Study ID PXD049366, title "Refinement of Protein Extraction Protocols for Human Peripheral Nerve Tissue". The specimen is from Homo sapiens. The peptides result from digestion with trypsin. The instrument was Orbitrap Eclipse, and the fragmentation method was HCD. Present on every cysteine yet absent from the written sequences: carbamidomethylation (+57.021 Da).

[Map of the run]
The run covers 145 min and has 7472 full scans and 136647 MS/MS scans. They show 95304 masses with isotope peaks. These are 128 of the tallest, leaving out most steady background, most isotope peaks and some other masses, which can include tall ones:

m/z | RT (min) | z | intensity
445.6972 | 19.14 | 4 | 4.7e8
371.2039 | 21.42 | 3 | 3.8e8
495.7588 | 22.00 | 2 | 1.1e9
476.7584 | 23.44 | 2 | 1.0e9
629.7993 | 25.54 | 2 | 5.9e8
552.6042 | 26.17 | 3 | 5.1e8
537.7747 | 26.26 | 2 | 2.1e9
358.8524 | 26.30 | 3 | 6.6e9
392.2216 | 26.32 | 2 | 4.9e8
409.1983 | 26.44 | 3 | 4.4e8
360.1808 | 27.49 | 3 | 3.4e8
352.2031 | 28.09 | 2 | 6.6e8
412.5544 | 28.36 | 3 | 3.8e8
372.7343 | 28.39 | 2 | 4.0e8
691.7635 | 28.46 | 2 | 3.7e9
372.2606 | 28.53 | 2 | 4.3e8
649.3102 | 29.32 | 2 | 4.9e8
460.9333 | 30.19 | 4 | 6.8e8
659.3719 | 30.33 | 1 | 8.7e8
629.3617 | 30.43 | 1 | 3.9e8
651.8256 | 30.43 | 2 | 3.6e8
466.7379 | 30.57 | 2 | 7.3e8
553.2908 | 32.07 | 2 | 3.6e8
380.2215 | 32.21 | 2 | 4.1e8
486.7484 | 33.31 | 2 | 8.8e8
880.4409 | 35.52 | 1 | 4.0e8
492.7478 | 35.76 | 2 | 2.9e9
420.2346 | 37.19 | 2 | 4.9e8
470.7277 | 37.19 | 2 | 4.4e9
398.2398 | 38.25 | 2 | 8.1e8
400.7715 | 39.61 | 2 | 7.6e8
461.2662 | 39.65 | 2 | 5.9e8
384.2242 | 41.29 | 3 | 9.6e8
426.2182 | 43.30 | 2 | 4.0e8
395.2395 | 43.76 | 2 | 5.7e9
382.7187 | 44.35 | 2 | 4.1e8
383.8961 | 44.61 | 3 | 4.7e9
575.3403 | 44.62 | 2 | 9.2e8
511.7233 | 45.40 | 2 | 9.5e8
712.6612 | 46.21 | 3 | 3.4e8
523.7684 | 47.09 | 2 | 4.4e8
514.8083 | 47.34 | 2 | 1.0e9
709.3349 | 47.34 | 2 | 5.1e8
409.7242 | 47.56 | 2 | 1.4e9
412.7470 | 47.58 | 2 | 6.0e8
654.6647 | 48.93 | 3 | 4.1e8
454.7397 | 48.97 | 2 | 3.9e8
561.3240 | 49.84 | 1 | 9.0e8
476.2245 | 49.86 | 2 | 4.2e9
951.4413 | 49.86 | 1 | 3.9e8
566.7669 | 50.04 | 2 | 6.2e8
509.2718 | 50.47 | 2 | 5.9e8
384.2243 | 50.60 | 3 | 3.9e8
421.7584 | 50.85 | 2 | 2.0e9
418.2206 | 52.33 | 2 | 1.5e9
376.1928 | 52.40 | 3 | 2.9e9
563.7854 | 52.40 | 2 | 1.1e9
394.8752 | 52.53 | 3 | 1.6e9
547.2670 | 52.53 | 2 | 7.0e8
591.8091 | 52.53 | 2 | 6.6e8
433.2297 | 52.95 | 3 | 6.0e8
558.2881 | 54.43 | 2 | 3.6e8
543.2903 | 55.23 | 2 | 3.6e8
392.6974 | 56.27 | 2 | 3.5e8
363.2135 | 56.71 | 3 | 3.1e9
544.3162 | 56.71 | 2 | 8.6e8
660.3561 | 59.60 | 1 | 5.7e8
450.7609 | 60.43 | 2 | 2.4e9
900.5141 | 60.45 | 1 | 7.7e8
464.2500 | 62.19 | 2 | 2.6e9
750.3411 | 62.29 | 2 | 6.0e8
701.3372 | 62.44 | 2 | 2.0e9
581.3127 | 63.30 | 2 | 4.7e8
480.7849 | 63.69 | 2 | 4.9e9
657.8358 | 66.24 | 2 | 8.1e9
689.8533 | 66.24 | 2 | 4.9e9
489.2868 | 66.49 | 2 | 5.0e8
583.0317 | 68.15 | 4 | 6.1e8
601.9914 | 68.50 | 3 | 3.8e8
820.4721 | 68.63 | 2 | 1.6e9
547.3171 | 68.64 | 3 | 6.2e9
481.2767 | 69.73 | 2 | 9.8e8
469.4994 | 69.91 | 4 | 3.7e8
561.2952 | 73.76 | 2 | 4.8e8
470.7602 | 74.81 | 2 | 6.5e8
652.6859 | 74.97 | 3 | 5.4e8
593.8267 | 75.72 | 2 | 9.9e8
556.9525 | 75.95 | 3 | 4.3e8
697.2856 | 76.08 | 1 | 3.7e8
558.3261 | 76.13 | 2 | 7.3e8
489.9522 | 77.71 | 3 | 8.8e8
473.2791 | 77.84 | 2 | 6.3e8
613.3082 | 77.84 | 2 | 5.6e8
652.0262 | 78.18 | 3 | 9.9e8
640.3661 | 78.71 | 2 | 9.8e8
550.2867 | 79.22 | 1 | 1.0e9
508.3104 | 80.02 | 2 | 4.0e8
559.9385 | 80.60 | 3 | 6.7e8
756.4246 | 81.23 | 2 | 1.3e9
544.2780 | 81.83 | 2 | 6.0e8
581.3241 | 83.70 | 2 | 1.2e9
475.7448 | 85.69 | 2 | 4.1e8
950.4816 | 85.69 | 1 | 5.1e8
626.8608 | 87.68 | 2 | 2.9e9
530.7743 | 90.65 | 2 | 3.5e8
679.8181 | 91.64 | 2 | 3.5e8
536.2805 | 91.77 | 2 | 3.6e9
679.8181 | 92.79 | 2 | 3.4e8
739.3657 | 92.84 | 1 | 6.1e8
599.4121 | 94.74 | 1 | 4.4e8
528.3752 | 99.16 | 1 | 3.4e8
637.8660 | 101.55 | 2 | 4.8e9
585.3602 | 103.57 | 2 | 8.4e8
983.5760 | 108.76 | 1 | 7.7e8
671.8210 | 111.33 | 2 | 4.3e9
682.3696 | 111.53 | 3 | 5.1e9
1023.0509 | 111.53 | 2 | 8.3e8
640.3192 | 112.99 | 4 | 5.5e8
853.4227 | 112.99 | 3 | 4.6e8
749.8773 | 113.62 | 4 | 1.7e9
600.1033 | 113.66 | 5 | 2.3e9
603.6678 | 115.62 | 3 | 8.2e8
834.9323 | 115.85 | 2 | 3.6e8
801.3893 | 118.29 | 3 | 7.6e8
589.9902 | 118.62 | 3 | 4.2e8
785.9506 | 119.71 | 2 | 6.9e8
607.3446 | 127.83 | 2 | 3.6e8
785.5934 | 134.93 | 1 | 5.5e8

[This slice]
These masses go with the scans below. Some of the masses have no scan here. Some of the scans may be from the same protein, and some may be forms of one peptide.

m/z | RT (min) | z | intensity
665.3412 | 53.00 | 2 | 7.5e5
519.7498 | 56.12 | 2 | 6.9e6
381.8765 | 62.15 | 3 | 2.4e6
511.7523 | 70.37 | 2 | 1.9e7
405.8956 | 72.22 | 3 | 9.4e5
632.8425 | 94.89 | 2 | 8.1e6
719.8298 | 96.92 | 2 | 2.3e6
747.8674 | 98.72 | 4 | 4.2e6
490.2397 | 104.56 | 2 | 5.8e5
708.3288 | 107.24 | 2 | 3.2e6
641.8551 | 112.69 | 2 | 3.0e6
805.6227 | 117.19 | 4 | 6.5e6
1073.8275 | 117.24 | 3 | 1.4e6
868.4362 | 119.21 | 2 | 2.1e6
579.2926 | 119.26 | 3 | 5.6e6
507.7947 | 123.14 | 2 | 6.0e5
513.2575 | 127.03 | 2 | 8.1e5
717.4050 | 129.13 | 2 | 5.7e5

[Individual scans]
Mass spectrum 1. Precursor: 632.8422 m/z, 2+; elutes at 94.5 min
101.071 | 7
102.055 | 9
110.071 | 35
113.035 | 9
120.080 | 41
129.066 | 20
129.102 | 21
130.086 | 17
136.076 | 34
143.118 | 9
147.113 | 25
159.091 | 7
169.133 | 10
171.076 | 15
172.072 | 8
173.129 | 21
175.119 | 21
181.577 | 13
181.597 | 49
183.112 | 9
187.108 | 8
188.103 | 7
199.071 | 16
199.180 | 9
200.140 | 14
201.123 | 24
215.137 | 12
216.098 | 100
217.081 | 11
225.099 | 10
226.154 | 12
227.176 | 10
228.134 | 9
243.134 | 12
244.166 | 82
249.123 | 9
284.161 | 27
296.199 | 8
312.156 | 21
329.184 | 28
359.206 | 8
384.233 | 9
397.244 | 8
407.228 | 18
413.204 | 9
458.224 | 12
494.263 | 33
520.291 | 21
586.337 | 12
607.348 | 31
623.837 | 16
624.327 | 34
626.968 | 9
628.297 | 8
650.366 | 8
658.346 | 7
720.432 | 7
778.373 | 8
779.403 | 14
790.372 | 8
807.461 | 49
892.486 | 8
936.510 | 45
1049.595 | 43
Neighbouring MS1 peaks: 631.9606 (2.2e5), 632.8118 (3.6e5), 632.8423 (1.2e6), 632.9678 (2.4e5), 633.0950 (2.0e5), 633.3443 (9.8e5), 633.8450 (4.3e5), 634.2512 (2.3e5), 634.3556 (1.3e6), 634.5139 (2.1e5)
Call: TNLESILSYPK
Reliability: confident
Protein: Plasma protease C1 inhibitor (SERPING1, P05155)
Identified fragments: y1 (147.113) | y2 (244.166) | y3 (407.228) | y4 (494.263) | y5 (607.348) | y6 (720.432) | y7 (807.461) | y8 (936.510) | y9 (1049.595) | b2 (216.098) | b3 (329.184) | b4 (458.224) | b6 (658.346) | y1-H2O (129.102) | y1-NH3 (130.086) | y2-H2O (226.154) | b2-NH3 (199.071) | b3-NH3 (312.156) | a2 (188.103) | precursor-H2O++ (623.837) | precursor-NH3++ (624.327) | internal SI-CO (173.129) | internal SI-H2O (183.112) | internal IL-CO (199.180) | internal NL-CO (200.140) | internal SI (201.123) | internal ES (217.081) | internal IL (227.176) | internal NL (228.134) | internal LE (243.134) | immonium E (102.055) | immonium Y (136.076)

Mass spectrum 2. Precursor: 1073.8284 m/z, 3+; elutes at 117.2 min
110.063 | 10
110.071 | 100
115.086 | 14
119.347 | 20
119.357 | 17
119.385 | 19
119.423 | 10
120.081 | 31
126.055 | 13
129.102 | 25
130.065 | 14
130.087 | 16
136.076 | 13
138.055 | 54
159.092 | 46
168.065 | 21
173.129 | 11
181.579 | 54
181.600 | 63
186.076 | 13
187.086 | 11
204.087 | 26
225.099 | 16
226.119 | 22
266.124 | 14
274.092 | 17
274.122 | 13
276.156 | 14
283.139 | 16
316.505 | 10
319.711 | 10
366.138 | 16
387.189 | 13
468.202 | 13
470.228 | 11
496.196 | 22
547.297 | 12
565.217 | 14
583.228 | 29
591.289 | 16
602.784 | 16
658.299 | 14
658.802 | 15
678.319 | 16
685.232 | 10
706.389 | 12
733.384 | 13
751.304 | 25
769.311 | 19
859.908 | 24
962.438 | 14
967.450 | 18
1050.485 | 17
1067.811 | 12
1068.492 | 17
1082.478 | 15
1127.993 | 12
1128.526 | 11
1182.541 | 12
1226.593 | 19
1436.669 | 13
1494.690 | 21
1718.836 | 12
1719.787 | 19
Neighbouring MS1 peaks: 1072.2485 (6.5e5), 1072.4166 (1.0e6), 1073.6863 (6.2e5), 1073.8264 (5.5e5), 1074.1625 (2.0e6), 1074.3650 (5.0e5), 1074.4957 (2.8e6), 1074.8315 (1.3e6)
Call: DGWHSWPIAHQWPQGPSAVDAAFSWEEK
Reliability: fairly confident
Protein: Hemopexin (HPX, P02790)
Identified fragments: y2 (276.156) | y4 (591.289) | y5 (678.319) | y8 (967.450) | y9 (1082.478) | y13 (1436.669) | y16 (1718.836) | y16++ (859.908) | b4 (496.196) | b5 (583.228) | b6 (769.311) | b9 (1050.485) | b11++ (658.299) | y1-H2O (129.102) | y1-NH3 (130.087) | y3-H2O (387.189) | b5-H2O (565.217) | b6-H2O (751.304) | a4 (468.202) | precursor-H2O+++ (1067.811) | internal PQG (283.139) | internal PSAVD (470.228) | internal PIAHQ (547.297) | internal PIAHQW (733.384) | immonium H (110.071) | immonium F (120.081) | immonium W (159.092) | b11++ iso1 (658.802)

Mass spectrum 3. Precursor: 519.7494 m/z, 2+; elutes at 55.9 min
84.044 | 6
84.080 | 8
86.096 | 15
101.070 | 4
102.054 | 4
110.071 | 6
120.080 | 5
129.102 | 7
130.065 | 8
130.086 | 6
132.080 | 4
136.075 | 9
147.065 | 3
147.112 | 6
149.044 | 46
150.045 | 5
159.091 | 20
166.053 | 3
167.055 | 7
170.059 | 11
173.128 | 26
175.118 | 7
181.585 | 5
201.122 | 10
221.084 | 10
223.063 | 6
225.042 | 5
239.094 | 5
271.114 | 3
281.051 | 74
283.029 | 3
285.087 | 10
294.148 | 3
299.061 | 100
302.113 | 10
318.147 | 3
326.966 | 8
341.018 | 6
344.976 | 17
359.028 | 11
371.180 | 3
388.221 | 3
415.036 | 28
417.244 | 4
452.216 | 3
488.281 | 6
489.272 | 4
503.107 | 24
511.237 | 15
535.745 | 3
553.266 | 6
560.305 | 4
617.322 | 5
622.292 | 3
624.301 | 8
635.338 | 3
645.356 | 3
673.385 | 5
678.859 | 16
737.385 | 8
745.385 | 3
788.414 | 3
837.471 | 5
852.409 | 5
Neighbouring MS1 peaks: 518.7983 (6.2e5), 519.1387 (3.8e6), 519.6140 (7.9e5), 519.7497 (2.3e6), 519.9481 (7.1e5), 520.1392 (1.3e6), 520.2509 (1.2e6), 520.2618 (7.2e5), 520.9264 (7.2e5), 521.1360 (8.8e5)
Call: WDLATGTM(+15.99)K
Reliability: confident
Protein: Hemopexin (HPX, P02790)
Identified fragments: y1 (147.112) | y2 (294.148) | y4 (452.216) | y5 (553.266) | y6 (624.301) | y7 (737.385) | y8 (852.409) | b2 (302.113) | y1-H2O (129.102) | y1-NH3 (130.086) | y4-CH4SO (388.221) | y6-CH4SO (560.305) | y7-CH4SO (673.385) | y8-CH4SO (788.414) | precursor-NH3++ (511.237) | immonium K-NH3 (84.080) | immonium L/I (86.096) | immonium W (159.091)

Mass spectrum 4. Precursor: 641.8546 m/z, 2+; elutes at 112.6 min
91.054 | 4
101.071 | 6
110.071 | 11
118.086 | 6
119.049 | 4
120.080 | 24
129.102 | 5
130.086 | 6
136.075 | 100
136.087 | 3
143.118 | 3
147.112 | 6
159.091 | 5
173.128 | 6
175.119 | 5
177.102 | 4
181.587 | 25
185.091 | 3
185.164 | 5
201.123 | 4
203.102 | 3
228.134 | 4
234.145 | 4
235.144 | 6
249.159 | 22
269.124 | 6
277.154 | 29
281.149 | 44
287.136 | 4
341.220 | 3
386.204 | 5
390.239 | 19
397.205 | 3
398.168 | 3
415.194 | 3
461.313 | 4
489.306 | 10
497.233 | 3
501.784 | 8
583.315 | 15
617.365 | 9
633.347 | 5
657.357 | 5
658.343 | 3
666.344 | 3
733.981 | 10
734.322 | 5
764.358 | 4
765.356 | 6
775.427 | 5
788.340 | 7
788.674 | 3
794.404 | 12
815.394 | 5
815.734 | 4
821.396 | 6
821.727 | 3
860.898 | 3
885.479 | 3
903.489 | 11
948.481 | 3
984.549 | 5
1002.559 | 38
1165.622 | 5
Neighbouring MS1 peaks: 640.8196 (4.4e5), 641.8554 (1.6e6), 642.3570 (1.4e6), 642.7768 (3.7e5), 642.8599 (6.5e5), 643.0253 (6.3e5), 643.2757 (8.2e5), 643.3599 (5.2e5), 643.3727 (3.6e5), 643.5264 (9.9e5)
Call: LYLVQGTQVYV
Reliability: confident
Protein: Hemopexin (HPX, P02790)
Identified fragments: y1 (118.086) | y2 (281.149) | y6 (666.344) | y7 (794.404) | b2 (277.154) | b3 (390.239) | b4 (489.306) | b5 (617.365) | b7 (775.427) | b8 (903.489) | b9 (1002.559) | b10 (1165.622) | b6-NH3 (657.357) | b8-H2O (885.479) | b9-H2O (984.549) | a2 (249.159) | a4 (461.313) | precursor-NH3++ (633.347) | internal VQ (228.134) | internal QGT-H2O (269.124) | internal QGT (287.136) | internal LVQ (341.220) | internal VQGT (386.204) | internal QGTQ (415.194) | immonium Q (101.071) | immonium Y (136.075)

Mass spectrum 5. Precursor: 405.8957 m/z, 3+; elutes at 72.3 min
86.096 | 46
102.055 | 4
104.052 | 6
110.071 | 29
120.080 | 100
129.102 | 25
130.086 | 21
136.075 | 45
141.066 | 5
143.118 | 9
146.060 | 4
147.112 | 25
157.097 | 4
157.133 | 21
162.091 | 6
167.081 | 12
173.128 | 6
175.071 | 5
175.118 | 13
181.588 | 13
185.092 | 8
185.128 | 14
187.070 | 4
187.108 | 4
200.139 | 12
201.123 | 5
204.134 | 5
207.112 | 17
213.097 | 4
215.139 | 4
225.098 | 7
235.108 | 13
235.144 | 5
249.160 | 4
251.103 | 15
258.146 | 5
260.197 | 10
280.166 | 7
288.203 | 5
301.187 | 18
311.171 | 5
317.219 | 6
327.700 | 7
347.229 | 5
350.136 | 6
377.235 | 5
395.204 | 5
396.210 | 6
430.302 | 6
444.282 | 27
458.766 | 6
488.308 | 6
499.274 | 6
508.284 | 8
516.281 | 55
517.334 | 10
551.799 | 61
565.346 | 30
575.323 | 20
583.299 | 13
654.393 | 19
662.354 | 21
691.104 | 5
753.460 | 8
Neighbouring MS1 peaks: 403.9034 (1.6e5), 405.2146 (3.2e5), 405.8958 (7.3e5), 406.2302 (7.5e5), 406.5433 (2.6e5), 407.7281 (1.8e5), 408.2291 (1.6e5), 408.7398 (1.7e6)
Call: LADYVHSLGLK
Reliability: confident
Protein: Alpha-N-acetylgalactosaminidase (NAGA, P17050)
Identified fragments: y1 (147.112) | y2 (260.197) | y3 (317.219) | y4 (430.302) | y5 (517.334) | y6 (654.393) | y6++ (327.700) | y7 (753.460) | y7++ (377.235) | y8++ (458.766) | y9++ (516.281) | y10++ (551.799) | b2 (185.128) | y1-H2O (129.102) | y1-NH3 (130.086) | a2 (157.133) | internal SL-CO (173.128) | internal AD (187.070) | internal SL (201.123) | internal HS (225.098) | internal SLG (258.146) | internal ADY (350.136) | internal HSLG (395.204) | immonium L/I (86.096) | immonium H (110.071) | immonium Y (136.075)

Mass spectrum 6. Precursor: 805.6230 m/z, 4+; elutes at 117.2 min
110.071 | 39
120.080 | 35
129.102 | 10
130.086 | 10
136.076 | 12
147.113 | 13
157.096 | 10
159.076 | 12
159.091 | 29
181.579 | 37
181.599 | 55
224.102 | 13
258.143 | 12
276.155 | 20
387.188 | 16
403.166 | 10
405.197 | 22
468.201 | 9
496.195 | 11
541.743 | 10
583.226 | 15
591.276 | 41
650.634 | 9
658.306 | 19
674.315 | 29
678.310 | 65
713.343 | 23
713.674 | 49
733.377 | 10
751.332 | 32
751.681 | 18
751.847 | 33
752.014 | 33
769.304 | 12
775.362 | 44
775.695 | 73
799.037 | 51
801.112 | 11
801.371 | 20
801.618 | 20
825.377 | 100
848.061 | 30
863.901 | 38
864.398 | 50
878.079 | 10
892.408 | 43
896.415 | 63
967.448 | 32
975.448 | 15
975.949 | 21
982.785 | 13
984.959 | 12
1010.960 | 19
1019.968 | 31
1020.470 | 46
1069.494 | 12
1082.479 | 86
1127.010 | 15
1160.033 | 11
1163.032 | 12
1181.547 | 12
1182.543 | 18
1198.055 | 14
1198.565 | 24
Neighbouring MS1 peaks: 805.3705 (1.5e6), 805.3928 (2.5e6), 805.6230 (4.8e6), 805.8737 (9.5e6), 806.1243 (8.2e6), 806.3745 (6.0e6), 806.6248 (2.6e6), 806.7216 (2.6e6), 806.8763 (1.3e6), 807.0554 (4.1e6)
The same neutral mass as scan 2, at another charge and at about the same time. Recurring here: scan 2's b5, b6, b11++, y2, y4, y5, y8 and y9.
Call: DGWHSWPIAHQWPQGPSAVDAAFSWEEK
Reliability: confident
Protein: Hemopexin (HPX, P02790)
Identified fragments: y1 (147.113) | y2 (276.155) | y3 (405.197) | y4 (591.276) | y5 (678.310) | y6 (825.377) | y7 (896.415) | y8 (967.448) | y9 (1082.479) | y9++ (541.743) | y10 (1181.547) | b4 (496.195) | b5 (583.226) | b6 (769.304) | b11++ (658.306) | b14++ (863.901) | b15++ (892.408) | b18++ (1019.968) | b19++ (1069.494) | b19+++ (713.343) | b20++ (1127.010) | b20+++ (751.681) | b21+++ (775.362) | b22++ (1198.055) | b22+++ (799.037) | b23+++ (848.061) | y1-H2O (129.102) | y1-NH3 (130.086) | y2-H2O (258.143) | y3-H2O (387.188) | b17-H2O++ (975.448) | b18-H2O++ (1010.960) | a4 (468.201) | precursor-NH3++++ (801.371) | internal SA (159.076) | internal PIAHQW (733.377) | immonium H (110.071) | immonium F (120.080) | immonium W (159.091) | b19+++ iso1 (713.674) | b20+++ iso1 (752.014) | b21+++ iso1 (775.695) | precursor-NH3++++ iso1 (801.618) | b14++ iso1 (864.398) | b17-H2O++ iso1 (975.949) | b18++ iso1 (1020.470) | b22++ iso1 (1198.565)

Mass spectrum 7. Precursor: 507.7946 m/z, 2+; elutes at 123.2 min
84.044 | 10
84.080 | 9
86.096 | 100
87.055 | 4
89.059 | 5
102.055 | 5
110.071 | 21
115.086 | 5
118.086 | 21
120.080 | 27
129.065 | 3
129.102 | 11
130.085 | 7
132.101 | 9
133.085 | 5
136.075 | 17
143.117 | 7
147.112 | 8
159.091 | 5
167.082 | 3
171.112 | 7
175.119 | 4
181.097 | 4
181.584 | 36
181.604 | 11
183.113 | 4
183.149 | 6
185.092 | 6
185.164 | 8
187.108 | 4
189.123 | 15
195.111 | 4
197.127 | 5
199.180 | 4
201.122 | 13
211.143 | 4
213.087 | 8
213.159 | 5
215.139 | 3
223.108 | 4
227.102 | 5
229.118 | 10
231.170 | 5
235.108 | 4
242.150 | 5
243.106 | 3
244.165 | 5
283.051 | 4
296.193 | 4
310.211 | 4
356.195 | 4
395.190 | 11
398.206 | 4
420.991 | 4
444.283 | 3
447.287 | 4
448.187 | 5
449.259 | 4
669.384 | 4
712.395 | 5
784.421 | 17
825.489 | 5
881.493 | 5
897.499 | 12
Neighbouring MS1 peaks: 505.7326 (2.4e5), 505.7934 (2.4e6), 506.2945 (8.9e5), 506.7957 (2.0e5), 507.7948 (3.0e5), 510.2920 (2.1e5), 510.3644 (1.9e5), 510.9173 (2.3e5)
Call: LGANSLLDLV
Reliability: confident
Protein: Succinate dehydrogenase [ubiquinone] flavoprotein subunit, mitochondrial (SDHA, P31040)
Identified fragments: y1 (118.086) | y2 (231.170) | b2 (171.112) | b3 (242.150) | b4 (356.195) | b7 (669.384) | b8 (784.421) | b9 (897.499) | y2-H2O (213.159) | a2 (143.117) | internal GAN (243.106) | immonium L/I (86.096) | immonium N (87.055)

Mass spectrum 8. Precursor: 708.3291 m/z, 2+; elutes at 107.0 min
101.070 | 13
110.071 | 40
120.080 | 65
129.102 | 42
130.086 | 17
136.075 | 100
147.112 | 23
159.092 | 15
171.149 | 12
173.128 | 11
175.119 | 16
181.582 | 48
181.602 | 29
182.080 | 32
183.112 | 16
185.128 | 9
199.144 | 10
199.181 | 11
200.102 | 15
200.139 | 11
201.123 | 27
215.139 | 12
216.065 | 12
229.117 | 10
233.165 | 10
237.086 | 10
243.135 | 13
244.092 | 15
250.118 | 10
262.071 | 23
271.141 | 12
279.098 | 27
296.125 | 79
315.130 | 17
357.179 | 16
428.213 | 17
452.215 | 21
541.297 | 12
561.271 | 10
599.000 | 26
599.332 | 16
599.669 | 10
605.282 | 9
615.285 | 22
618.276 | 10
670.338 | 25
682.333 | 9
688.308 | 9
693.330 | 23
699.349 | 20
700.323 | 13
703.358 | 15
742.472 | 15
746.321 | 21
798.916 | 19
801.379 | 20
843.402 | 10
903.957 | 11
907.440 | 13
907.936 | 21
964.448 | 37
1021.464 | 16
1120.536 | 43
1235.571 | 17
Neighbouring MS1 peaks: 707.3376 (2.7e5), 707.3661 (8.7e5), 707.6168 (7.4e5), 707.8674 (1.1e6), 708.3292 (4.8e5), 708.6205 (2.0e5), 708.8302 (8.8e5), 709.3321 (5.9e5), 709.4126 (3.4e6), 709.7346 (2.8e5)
Call: IAQDLEMYGVNY
Reliability: confident
Protein: Moesin (MSN, P26038) (or a close relative)
Identified fragments: y1 (182.080) | y2 (296.125) | y4 (452.215) | y5 (615.285) | y6 (746.321) | b2 (185.128) | b4 (428.213) | b5 (541.297) | b6 (670.338) | b7 (801.379) | b8 (964.448) | b9 (1021.464) | b10 (1120.536) | y2-NH3 (279.098) | internal GVN (271.141) | internal AQD (315.130) | internal QDL (357.179) | immonium Q (101.070) | immonium Y (136.075)

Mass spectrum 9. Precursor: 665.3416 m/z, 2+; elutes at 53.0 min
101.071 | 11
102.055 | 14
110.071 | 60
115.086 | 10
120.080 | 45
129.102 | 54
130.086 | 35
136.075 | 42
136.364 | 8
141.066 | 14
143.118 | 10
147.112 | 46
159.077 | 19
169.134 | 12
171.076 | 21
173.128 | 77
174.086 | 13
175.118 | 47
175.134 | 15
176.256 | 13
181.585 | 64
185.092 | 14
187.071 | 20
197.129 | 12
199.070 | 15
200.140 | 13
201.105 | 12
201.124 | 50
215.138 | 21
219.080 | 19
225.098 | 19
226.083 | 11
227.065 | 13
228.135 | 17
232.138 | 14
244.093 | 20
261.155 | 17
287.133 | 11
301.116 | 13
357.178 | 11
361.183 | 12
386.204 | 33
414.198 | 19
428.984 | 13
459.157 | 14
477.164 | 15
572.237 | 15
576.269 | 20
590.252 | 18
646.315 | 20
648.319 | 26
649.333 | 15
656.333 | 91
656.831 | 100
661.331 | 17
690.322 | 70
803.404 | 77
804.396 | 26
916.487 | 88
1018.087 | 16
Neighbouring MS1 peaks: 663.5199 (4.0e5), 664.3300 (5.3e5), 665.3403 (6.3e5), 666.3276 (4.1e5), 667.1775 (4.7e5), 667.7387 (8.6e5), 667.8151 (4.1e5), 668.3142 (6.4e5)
Call: GEGGILINSQGER
Reliability: confident
Protein: Succinate dehydrogenase [ubiquinone] flavoprotein subunit, mitochondrial (SDHA, P31040)
Identified fragments: y1 (175.118) | y3 (361.183) | y5 (576.269) | y6 (690.322) | y7 (803.404) | y8 (916.487) | b2 (187.071) | b3 (244.093) | b4 (301.116) | b5 (414.198) | y2-NH3 (287.133) | b3-H2O (226.083) | a2 (159.077) | a5 (386.204) | precursor-H2O++ (656.333) | precursor-NH3++ (656.831) | internal GGI (228.135) | internal EGGI (357.178) | immonium Q (101.071) | immonium E (102.055)

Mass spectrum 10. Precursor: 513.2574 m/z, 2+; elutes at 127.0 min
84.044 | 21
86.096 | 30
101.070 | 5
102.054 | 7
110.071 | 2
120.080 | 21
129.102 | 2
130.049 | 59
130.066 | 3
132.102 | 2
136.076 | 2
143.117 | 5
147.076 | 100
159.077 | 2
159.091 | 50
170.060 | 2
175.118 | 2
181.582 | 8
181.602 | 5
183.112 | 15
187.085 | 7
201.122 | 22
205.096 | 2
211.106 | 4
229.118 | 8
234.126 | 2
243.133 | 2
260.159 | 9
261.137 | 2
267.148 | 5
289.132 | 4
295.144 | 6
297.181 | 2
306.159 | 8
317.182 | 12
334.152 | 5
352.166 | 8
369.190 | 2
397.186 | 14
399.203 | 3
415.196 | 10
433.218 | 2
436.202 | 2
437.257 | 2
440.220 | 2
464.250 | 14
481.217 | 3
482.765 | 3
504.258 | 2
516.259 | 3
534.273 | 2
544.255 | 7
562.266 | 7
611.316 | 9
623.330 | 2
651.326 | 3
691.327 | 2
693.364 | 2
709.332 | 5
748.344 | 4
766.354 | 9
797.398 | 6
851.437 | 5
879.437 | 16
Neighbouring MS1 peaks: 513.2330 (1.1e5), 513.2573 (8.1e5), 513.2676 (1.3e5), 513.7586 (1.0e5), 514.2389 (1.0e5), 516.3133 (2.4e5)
Call: EVWFFGLQ
Reliability: confident
Protein: Moesin (MSN, P26038) (or a close relative)
Identified fragments: y1 (147.076) | y2 (260.159) | y3 (317.182) | y4 (464.250) | y5 (611.316) | y6 (797.398) | b2 (229.118) | b3 (415.196) | b4 (562.266) | b5 (709.332) | b6 (766.354) | b7 (879.437) | y1-NH3 (130.049) | y2-NH3 (243.133) | b2-H2O (211.106) | b3-H2O (397.186) | b4-H2O (544.255) | b5-H2O (691.327) | b6-H2O (748.344) | a1 (102.054) | a2 (201.122) | a4 (534.273) | a7 (851.437) | internal FG (205.096) | internal FF-CO (267.148) | internal FF (295.144) | internal WF-CO (306.159) | internal WF (334.152) | internal FFG (352.166) | immonium E-H2O (84.044) | immonium L/I (86.096) | immonium Q (101.070) | immonium F (120.080) | immonium W (159.091)

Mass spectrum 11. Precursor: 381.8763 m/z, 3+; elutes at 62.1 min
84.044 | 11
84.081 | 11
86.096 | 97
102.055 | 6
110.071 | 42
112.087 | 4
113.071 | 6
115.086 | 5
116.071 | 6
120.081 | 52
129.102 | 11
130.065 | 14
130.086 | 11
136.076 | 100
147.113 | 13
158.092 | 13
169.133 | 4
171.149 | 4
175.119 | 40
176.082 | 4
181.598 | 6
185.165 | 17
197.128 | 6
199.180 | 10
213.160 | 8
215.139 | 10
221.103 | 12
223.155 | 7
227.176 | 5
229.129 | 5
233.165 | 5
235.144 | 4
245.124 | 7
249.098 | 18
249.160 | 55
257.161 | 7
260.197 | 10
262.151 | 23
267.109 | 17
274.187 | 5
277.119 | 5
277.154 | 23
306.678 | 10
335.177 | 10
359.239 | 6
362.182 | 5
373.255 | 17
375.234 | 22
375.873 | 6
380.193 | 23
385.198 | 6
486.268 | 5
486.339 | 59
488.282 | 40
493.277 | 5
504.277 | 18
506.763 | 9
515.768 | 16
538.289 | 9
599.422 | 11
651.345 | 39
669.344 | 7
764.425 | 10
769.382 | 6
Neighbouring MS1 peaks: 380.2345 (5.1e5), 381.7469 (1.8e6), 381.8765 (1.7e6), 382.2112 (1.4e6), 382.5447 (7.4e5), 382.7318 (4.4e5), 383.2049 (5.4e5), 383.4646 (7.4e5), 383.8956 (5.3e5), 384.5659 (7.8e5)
Call: IEHIFEISR
Reliability: confident
Protein: Astrocytic phosphoprotein PEA-15 (PEA15, Q15121)
Identified fragments: y1 (175.119) | y2 (262.151) | y3 (375.234) | y4 (504.277) | y5 (651.345) | y6 (764.425) | y8++ (515.768) | b3 (380.193) | b4 (493.277) | b6 (769.382) | b6++ (385.198) | y1-NH3 (158.092) | y2-NH3 (245.124) | y4-H2O (486.268) | y8-H2O++ (506.763) | b3-H2O (362.182) | a2 (215.139) | precursor-H2O+++ (375.873) | internal EH-H2O (249.098) | internal EH (267.109) | internal FE (277.119) | immonium E-H2O (84.044) | immonium L/I (86.096) | immonium E (102.055) | immonium H (110.071) | immonium R-NH3 (112.087) | immonium F (120.081)

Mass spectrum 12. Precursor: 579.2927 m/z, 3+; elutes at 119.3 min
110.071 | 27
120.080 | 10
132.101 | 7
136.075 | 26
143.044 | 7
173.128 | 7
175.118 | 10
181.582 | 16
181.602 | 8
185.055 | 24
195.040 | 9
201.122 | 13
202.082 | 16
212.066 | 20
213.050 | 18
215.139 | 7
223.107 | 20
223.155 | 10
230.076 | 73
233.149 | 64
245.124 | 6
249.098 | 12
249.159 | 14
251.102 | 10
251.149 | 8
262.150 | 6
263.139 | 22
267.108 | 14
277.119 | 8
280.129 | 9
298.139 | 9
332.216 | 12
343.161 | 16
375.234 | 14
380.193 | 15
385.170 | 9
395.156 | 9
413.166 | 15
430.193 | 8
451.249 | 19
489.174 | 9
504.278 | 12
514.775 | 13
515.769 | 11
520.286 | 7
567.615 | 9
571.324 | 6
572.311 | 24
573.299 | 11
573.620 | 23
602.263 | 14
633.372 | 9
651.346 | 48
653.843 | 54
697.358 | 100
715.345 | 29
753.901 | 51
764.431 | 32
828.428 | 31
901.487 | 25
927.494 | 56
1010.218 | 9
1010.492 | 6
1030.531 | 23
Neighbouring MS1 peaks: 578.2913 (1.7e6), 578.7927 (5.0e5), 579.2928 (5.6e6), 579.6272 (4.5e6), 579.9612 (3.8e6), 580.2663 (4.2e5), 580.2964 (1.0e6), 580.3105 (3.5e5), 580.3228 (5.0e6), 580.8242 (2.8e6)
Against scan 11, this peptide measures about 592.25 Da heavier. Recurring here: that scan's y1, y2, y3, y4, y5, y6 and y8++.
Call: DNLSYIEHIFEISR
Reliability: confident
Protein: Astrocytic phosphoprotein PEA-15 (PEA15, Q15121)
Identified fragments: y1 (175.118) | y2 (262.150) | y3 (375.234) | y4 (504.278) | y5 (651.346) | y6 (764.431) | y7 (901.487) | y7++ (451.249) | y8 (1030.531) | y8++ (515.769) | y9++ (572.311) | y10++ (653.843) | y11++ (697.358) | y12++ (753.901) | b2 (230.076) | b3 (343.161) | b4 (430.193) | y2-NH3 (245.124) | b2-H2O (212.066) | b2-NH3 (213.050) | b4-NH3 (413.166) | a2 (202.082) | precursor-NH3+++ (573.620) | internal LS-CO (173.128) | internal LS (201.122) | internal SY-CO (223.107) | internal HI-CO (223.155) | internal EH-H2O (249.098) | internal SY (251.102) | internal HI (251.149) | internal EH (267.108) | internal FE (277.119) | internal IEH (380.193) | immonium H (110.071) | immonium F (120.080) | immonium Y (136.075)

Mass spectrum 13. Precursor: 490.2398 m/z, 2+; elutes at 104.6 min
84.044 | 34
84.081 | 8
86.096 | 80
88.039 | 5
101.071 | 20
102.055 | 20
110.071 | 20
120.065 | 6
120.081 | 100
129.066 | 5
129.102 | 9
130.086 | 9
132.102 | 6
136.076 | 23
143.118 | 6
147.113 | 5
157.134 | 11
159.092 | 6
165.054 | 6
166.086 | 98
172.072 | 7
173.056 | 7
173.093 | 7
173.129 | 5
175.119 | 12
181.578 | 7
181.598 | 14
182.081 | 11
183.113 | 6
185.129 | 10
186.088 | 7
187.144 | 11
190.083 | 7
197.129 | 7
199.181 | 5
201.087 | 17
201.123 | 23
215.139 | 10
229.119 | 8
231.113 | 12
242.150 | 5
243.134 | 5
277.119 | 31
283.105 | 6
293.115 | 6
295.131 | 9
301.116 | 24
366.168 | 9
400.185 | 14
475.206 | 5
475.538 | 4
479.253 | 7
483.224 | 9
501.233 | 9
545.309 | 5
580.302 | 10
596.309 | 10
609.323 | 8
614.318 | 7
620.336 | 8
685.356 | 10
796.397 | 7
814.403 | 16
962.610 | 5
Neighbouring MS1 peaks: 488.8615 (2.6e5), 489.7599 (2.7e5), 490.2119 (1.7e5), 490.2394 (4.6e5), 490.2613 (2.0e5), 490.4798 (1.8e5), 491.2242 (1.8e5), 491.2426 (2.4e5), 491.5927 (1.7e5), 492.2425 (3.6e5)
Call: DGQVTLAEF
Reliability: confident
Protein: Calcyphosin (CAPS, Q13938)
Identified fragments: y1 (166.086) | y2 (295.131) | y3 (366.168) | y4 (479.253) | y5 (580.302) | b2 (173.056) | b3 (301.116) | b4 (400.185) | b5 (501.233) | b6 (614.318) | b7 (685.356) | b8 (814.403) | y2-H2O (277.119) | b3-H2O (283.105) | b5-H2O (483.224) | b6-H2O (596.309) | a1 (88.039) | internal LA-CO (157.134) | internal AE-CO (173.093) | internal VT-CO (173.129) | internal VT-H2O (183.113) | internal LA (185.129) | internal GQ (186.088) | internal TL-CO (187.144) | internal TL-H2O (197.129) | internal AE (201.087) | internal VT (201.123) | internal TL (215.139) | immonium E-H2O (84.044) | immonium L/I (86.096) | immonium Q (101.071) | immonium E (102.055) | immonium F (120.081)

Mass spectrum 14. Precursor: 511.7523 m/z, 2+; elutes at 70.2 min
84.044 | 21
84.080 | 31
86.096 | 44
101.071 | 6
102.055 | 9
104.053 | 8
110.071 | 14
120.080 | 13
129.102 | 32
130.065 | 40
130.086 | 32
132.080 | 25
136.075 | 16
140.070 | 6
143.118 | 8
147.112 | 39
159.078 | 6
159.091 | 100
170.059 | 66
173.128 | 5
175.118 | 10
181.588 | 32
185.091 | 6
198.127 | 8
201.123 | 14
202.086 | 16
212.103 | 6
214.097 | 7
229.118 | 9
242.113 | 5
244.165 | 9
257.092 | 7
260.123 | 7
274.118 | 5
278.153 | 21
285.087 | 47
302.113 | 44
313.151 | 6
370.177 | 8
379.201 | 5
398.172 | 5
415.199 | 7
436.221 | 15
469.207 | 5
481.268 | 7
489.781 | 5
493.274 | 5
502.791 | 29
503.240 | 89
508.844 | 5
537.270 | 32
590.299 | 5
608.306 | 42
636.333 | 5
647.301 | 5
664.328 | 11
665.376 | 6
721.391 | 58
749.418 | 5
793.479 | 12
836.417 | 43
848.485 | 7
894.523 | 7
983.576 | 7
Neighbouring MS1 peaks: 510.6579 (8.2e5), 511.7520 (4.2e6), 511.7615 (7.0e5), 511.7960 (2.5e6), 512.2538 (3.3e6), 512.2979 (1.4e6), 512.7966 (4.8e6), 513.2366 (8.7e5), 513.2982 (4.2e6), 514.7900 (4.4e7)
Compared with scan 3, the neutral mass is about 15.99 Da lighter. Shared peaks include that scan's b2 and y1. Shifted by that mass: scan 3's y2 to 278.153, y4 to 436.221, y5 to 537.270, y6 to 608.306, y7 to 721.391.
Call: WDLATGTMK
Reliability: confident
Protein: Hemopexin (HPX, P02790)
Identified fragments: y1 (147.112) | y2 (278.153) | y3 (379.201) | y4 (436.221) | y5 (537.270) | y6 (608.306) | y7 (721.391) | y8 (836.417) | b2 (302.113) | b3 (415.199) | y1-H2O (129.102) | y1-NH3 (130.086) | y6-H2O (590.299) | a2 (274.118) | precursor-NH3++ (503.240) | internal TG (159.078) | internal DL-CO (201.123) | internal DL (229.118) | internal TGT-H2O (242.113) | internal TGT (260.123) | immonium K-NH3 (84.080) | immonium L/I (86.096) | immonium M (104.053) | immonium W (159.091)

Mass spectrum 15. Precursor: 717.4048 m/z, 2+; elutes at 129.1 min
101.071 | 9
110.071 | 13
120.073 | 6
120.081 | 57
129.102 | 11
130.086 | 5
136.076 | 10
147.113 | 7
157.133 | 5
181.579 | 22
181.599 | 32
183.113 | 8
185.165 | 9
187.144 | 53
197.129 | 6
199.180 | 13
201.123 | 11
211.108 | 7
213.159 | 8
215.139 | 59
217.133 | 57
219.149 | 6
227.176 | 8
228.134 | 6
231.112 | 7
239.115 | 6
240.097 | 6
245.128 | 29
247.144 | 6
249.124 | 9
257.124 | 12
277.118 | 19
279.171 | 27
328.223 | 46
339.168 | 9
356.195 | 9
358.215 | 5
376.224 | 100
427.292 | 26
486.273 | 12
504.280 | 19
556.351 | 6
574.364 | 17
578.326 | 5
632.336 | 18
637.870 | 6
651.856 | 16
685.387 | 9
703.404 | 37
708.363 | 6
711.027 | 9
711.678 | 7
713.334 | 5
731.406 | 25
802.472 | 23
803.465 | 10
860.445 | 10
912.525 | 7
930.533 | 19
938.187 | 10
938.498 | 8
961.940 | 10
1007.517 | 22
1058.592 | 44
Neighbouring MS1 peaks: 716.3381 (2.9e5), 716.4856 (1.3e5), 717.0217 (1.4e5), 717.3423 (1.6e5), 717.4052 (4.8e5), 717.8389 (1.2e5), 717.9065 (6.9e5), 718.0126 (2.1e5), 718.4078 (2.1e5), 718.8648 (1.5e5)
Call: TLLVFEVQQPFL
Reliability: confident
Protein: Plasma protease C1 inhibitor (SERPING1, P05155)
Identified fragments: y2 (279.171) | y3 (376.224) | y4 (504.280) | y5 (632.336) | y6 (731.406) | y7 (860.445) | y8 (1007.517) | b2 (215.139) | b3 (328.223) | b4 (427.292) | b5 (574.364) | b6 (703.404) | b7 (802.472) | b8 (930.533) | b9 (1058.592) | y3-H2O (358.215) | y4-H2O (486.273) | b2-H2O (197.129) | b5-H2O (556.351) | b6-H2O (685.387) | b8-H2O (912.525) | a2 (187.144) | internal LV-CO (185.165) | internal LL-CO (199.180) | internal LV (213.159) | internal PF-CO (217.133) | internal VF-CO (219.149) | internal LL (227.176) | internal VQ (228.134) | internal PF (245.128) | internal VF (247.144) | internal FE-CO (249.124) | internal QQ (257.124) | internal FE (277.118) | internal VQQ (356.195) | immonium Q (101.071) | immonium F (120.081)

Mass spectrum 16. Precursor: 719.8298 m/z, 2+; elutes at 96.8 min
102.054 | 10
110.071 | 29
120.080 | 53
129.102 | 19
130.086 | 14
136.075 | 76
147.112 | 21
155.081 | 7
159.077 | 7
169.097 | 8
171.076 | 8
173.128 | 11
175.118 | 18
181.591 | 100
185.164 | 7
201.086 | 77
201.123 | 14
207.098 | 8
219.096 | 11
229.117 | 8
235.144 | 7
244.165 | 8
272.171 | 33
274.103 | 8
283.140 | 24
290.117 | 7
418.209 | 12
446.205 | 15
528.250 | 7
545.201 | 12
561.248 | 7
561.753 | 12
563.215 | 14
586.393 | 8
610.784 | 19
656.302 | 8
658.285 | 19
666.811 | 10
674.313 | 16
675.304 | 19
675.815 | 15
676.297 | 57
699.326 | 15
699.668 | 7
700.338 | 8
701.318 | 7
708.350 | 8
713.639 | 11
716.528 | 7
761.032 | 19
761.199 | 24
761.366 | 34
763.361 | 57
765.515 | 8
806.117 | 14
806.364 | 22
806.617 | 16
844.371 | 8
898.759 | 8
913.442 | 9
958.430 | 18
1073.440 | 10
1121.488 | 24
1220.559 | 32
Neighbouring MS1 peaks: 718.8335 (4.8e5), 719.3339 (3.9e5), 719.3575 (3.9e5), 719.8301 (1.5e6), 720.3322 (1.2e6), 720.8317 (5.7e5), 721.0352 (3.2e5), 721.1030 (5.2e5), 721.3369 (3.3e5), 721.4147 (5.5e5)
Call: TGDTGMLPANYVEA
Reliability: confident
Protein: LIM and SH3 domain protein 1 (LASP1, Q14847)
Identified fragments: y2 (219.096) | y7 (763.361) | b2 (159.077) | b3 (274.103) | b6 (563.215) | b7 (676.297) | b10 (958.430) | b11 (1121.488) | b12 (1220.559) | y2-H2O (201.086) | b6-H2O (545.201) | b7-H2O (658.285) | internal PAN (283.140) | internal TGM (290.117) | internal PANY (446.205) | internal PANYVE (674.313) | immonium E (102.054) | immonium Y (136.075)

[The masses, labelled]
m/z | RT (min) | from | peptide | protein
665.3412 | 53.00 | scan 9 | GEGGILINSQGER | SDHA
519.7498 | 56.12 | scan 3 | WDLATGTM(+15.99)K | HPX
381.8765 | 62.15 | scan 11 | IEHIFEISR | PEA15
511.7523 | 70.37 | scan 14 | WDLATGTMK | HPX
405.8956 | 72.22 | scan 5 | LADYVHSLGLK | NAGA
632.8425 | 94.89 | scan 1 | TNLESILSYPK | SERPING1
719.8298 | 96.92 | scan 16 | TGDTGMLPANYVEA | LASP1
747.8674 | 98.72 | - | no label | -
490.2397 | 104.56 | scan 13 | DGQVTLAEF | CAPS
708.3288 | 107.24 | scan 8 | IAQDLEMYGVNY | MSN (or a close relative)
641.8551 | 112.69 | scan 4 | LYLVQGTQVYV | HPX
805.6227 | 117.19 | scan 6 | DGWHSWPIAHQWPQGPSAVDAAFSWEEK | HPX
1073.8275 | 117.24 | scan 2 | DGWHSWPIAHQWPQGPSAVDAAFSWEEK | HPX
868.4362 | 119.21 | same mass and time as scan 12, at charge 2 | DNLSYIEHIFEISR | PEA15
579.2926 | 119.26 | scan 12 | DNLSYIEHIFEISR | PEA15
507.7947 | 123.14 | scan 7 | LGANSLLDLV | SDHA
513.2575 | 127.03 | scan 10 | EVWFFGLQ | MSN (or a close relative)
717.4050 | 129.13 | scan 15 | TLLVFEVQQPFL | SERPING1

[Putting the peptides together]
- Scans 1 and 15: 2 peptides of Plasma protease C1 inhibitor (SERPING1, P05155). These scans cover residues 191-201 and 467-478 of its 500 residues.
- Scans 2, 3, 4, 6 and 14: 3 peptides of Hemopexin (HPX, P02790). These scans cover residues 170-178 and 290-328 of its 462 residues.
- Scans 7 and 9: 2 peptides of Succinate dehydrogenase [ubiquinone] flavoprotein subunit, mitochondrial (SDHA, P31040). These scans cover residues 313-325 and 452-461 of its 664 residues.
- Scans 8 and 10: 2 peptides of Moesin (MSN, P26038). These scans cover residues 41-48 and 194-205 of its 577 residues. Each could also come from a close relative.
- Scans 11 and 12: 2 peptides of Astrocytic phosphoprotein PEA-15 (PEA15, Q15121). These scans cover residues 58-71 of its 130 residues.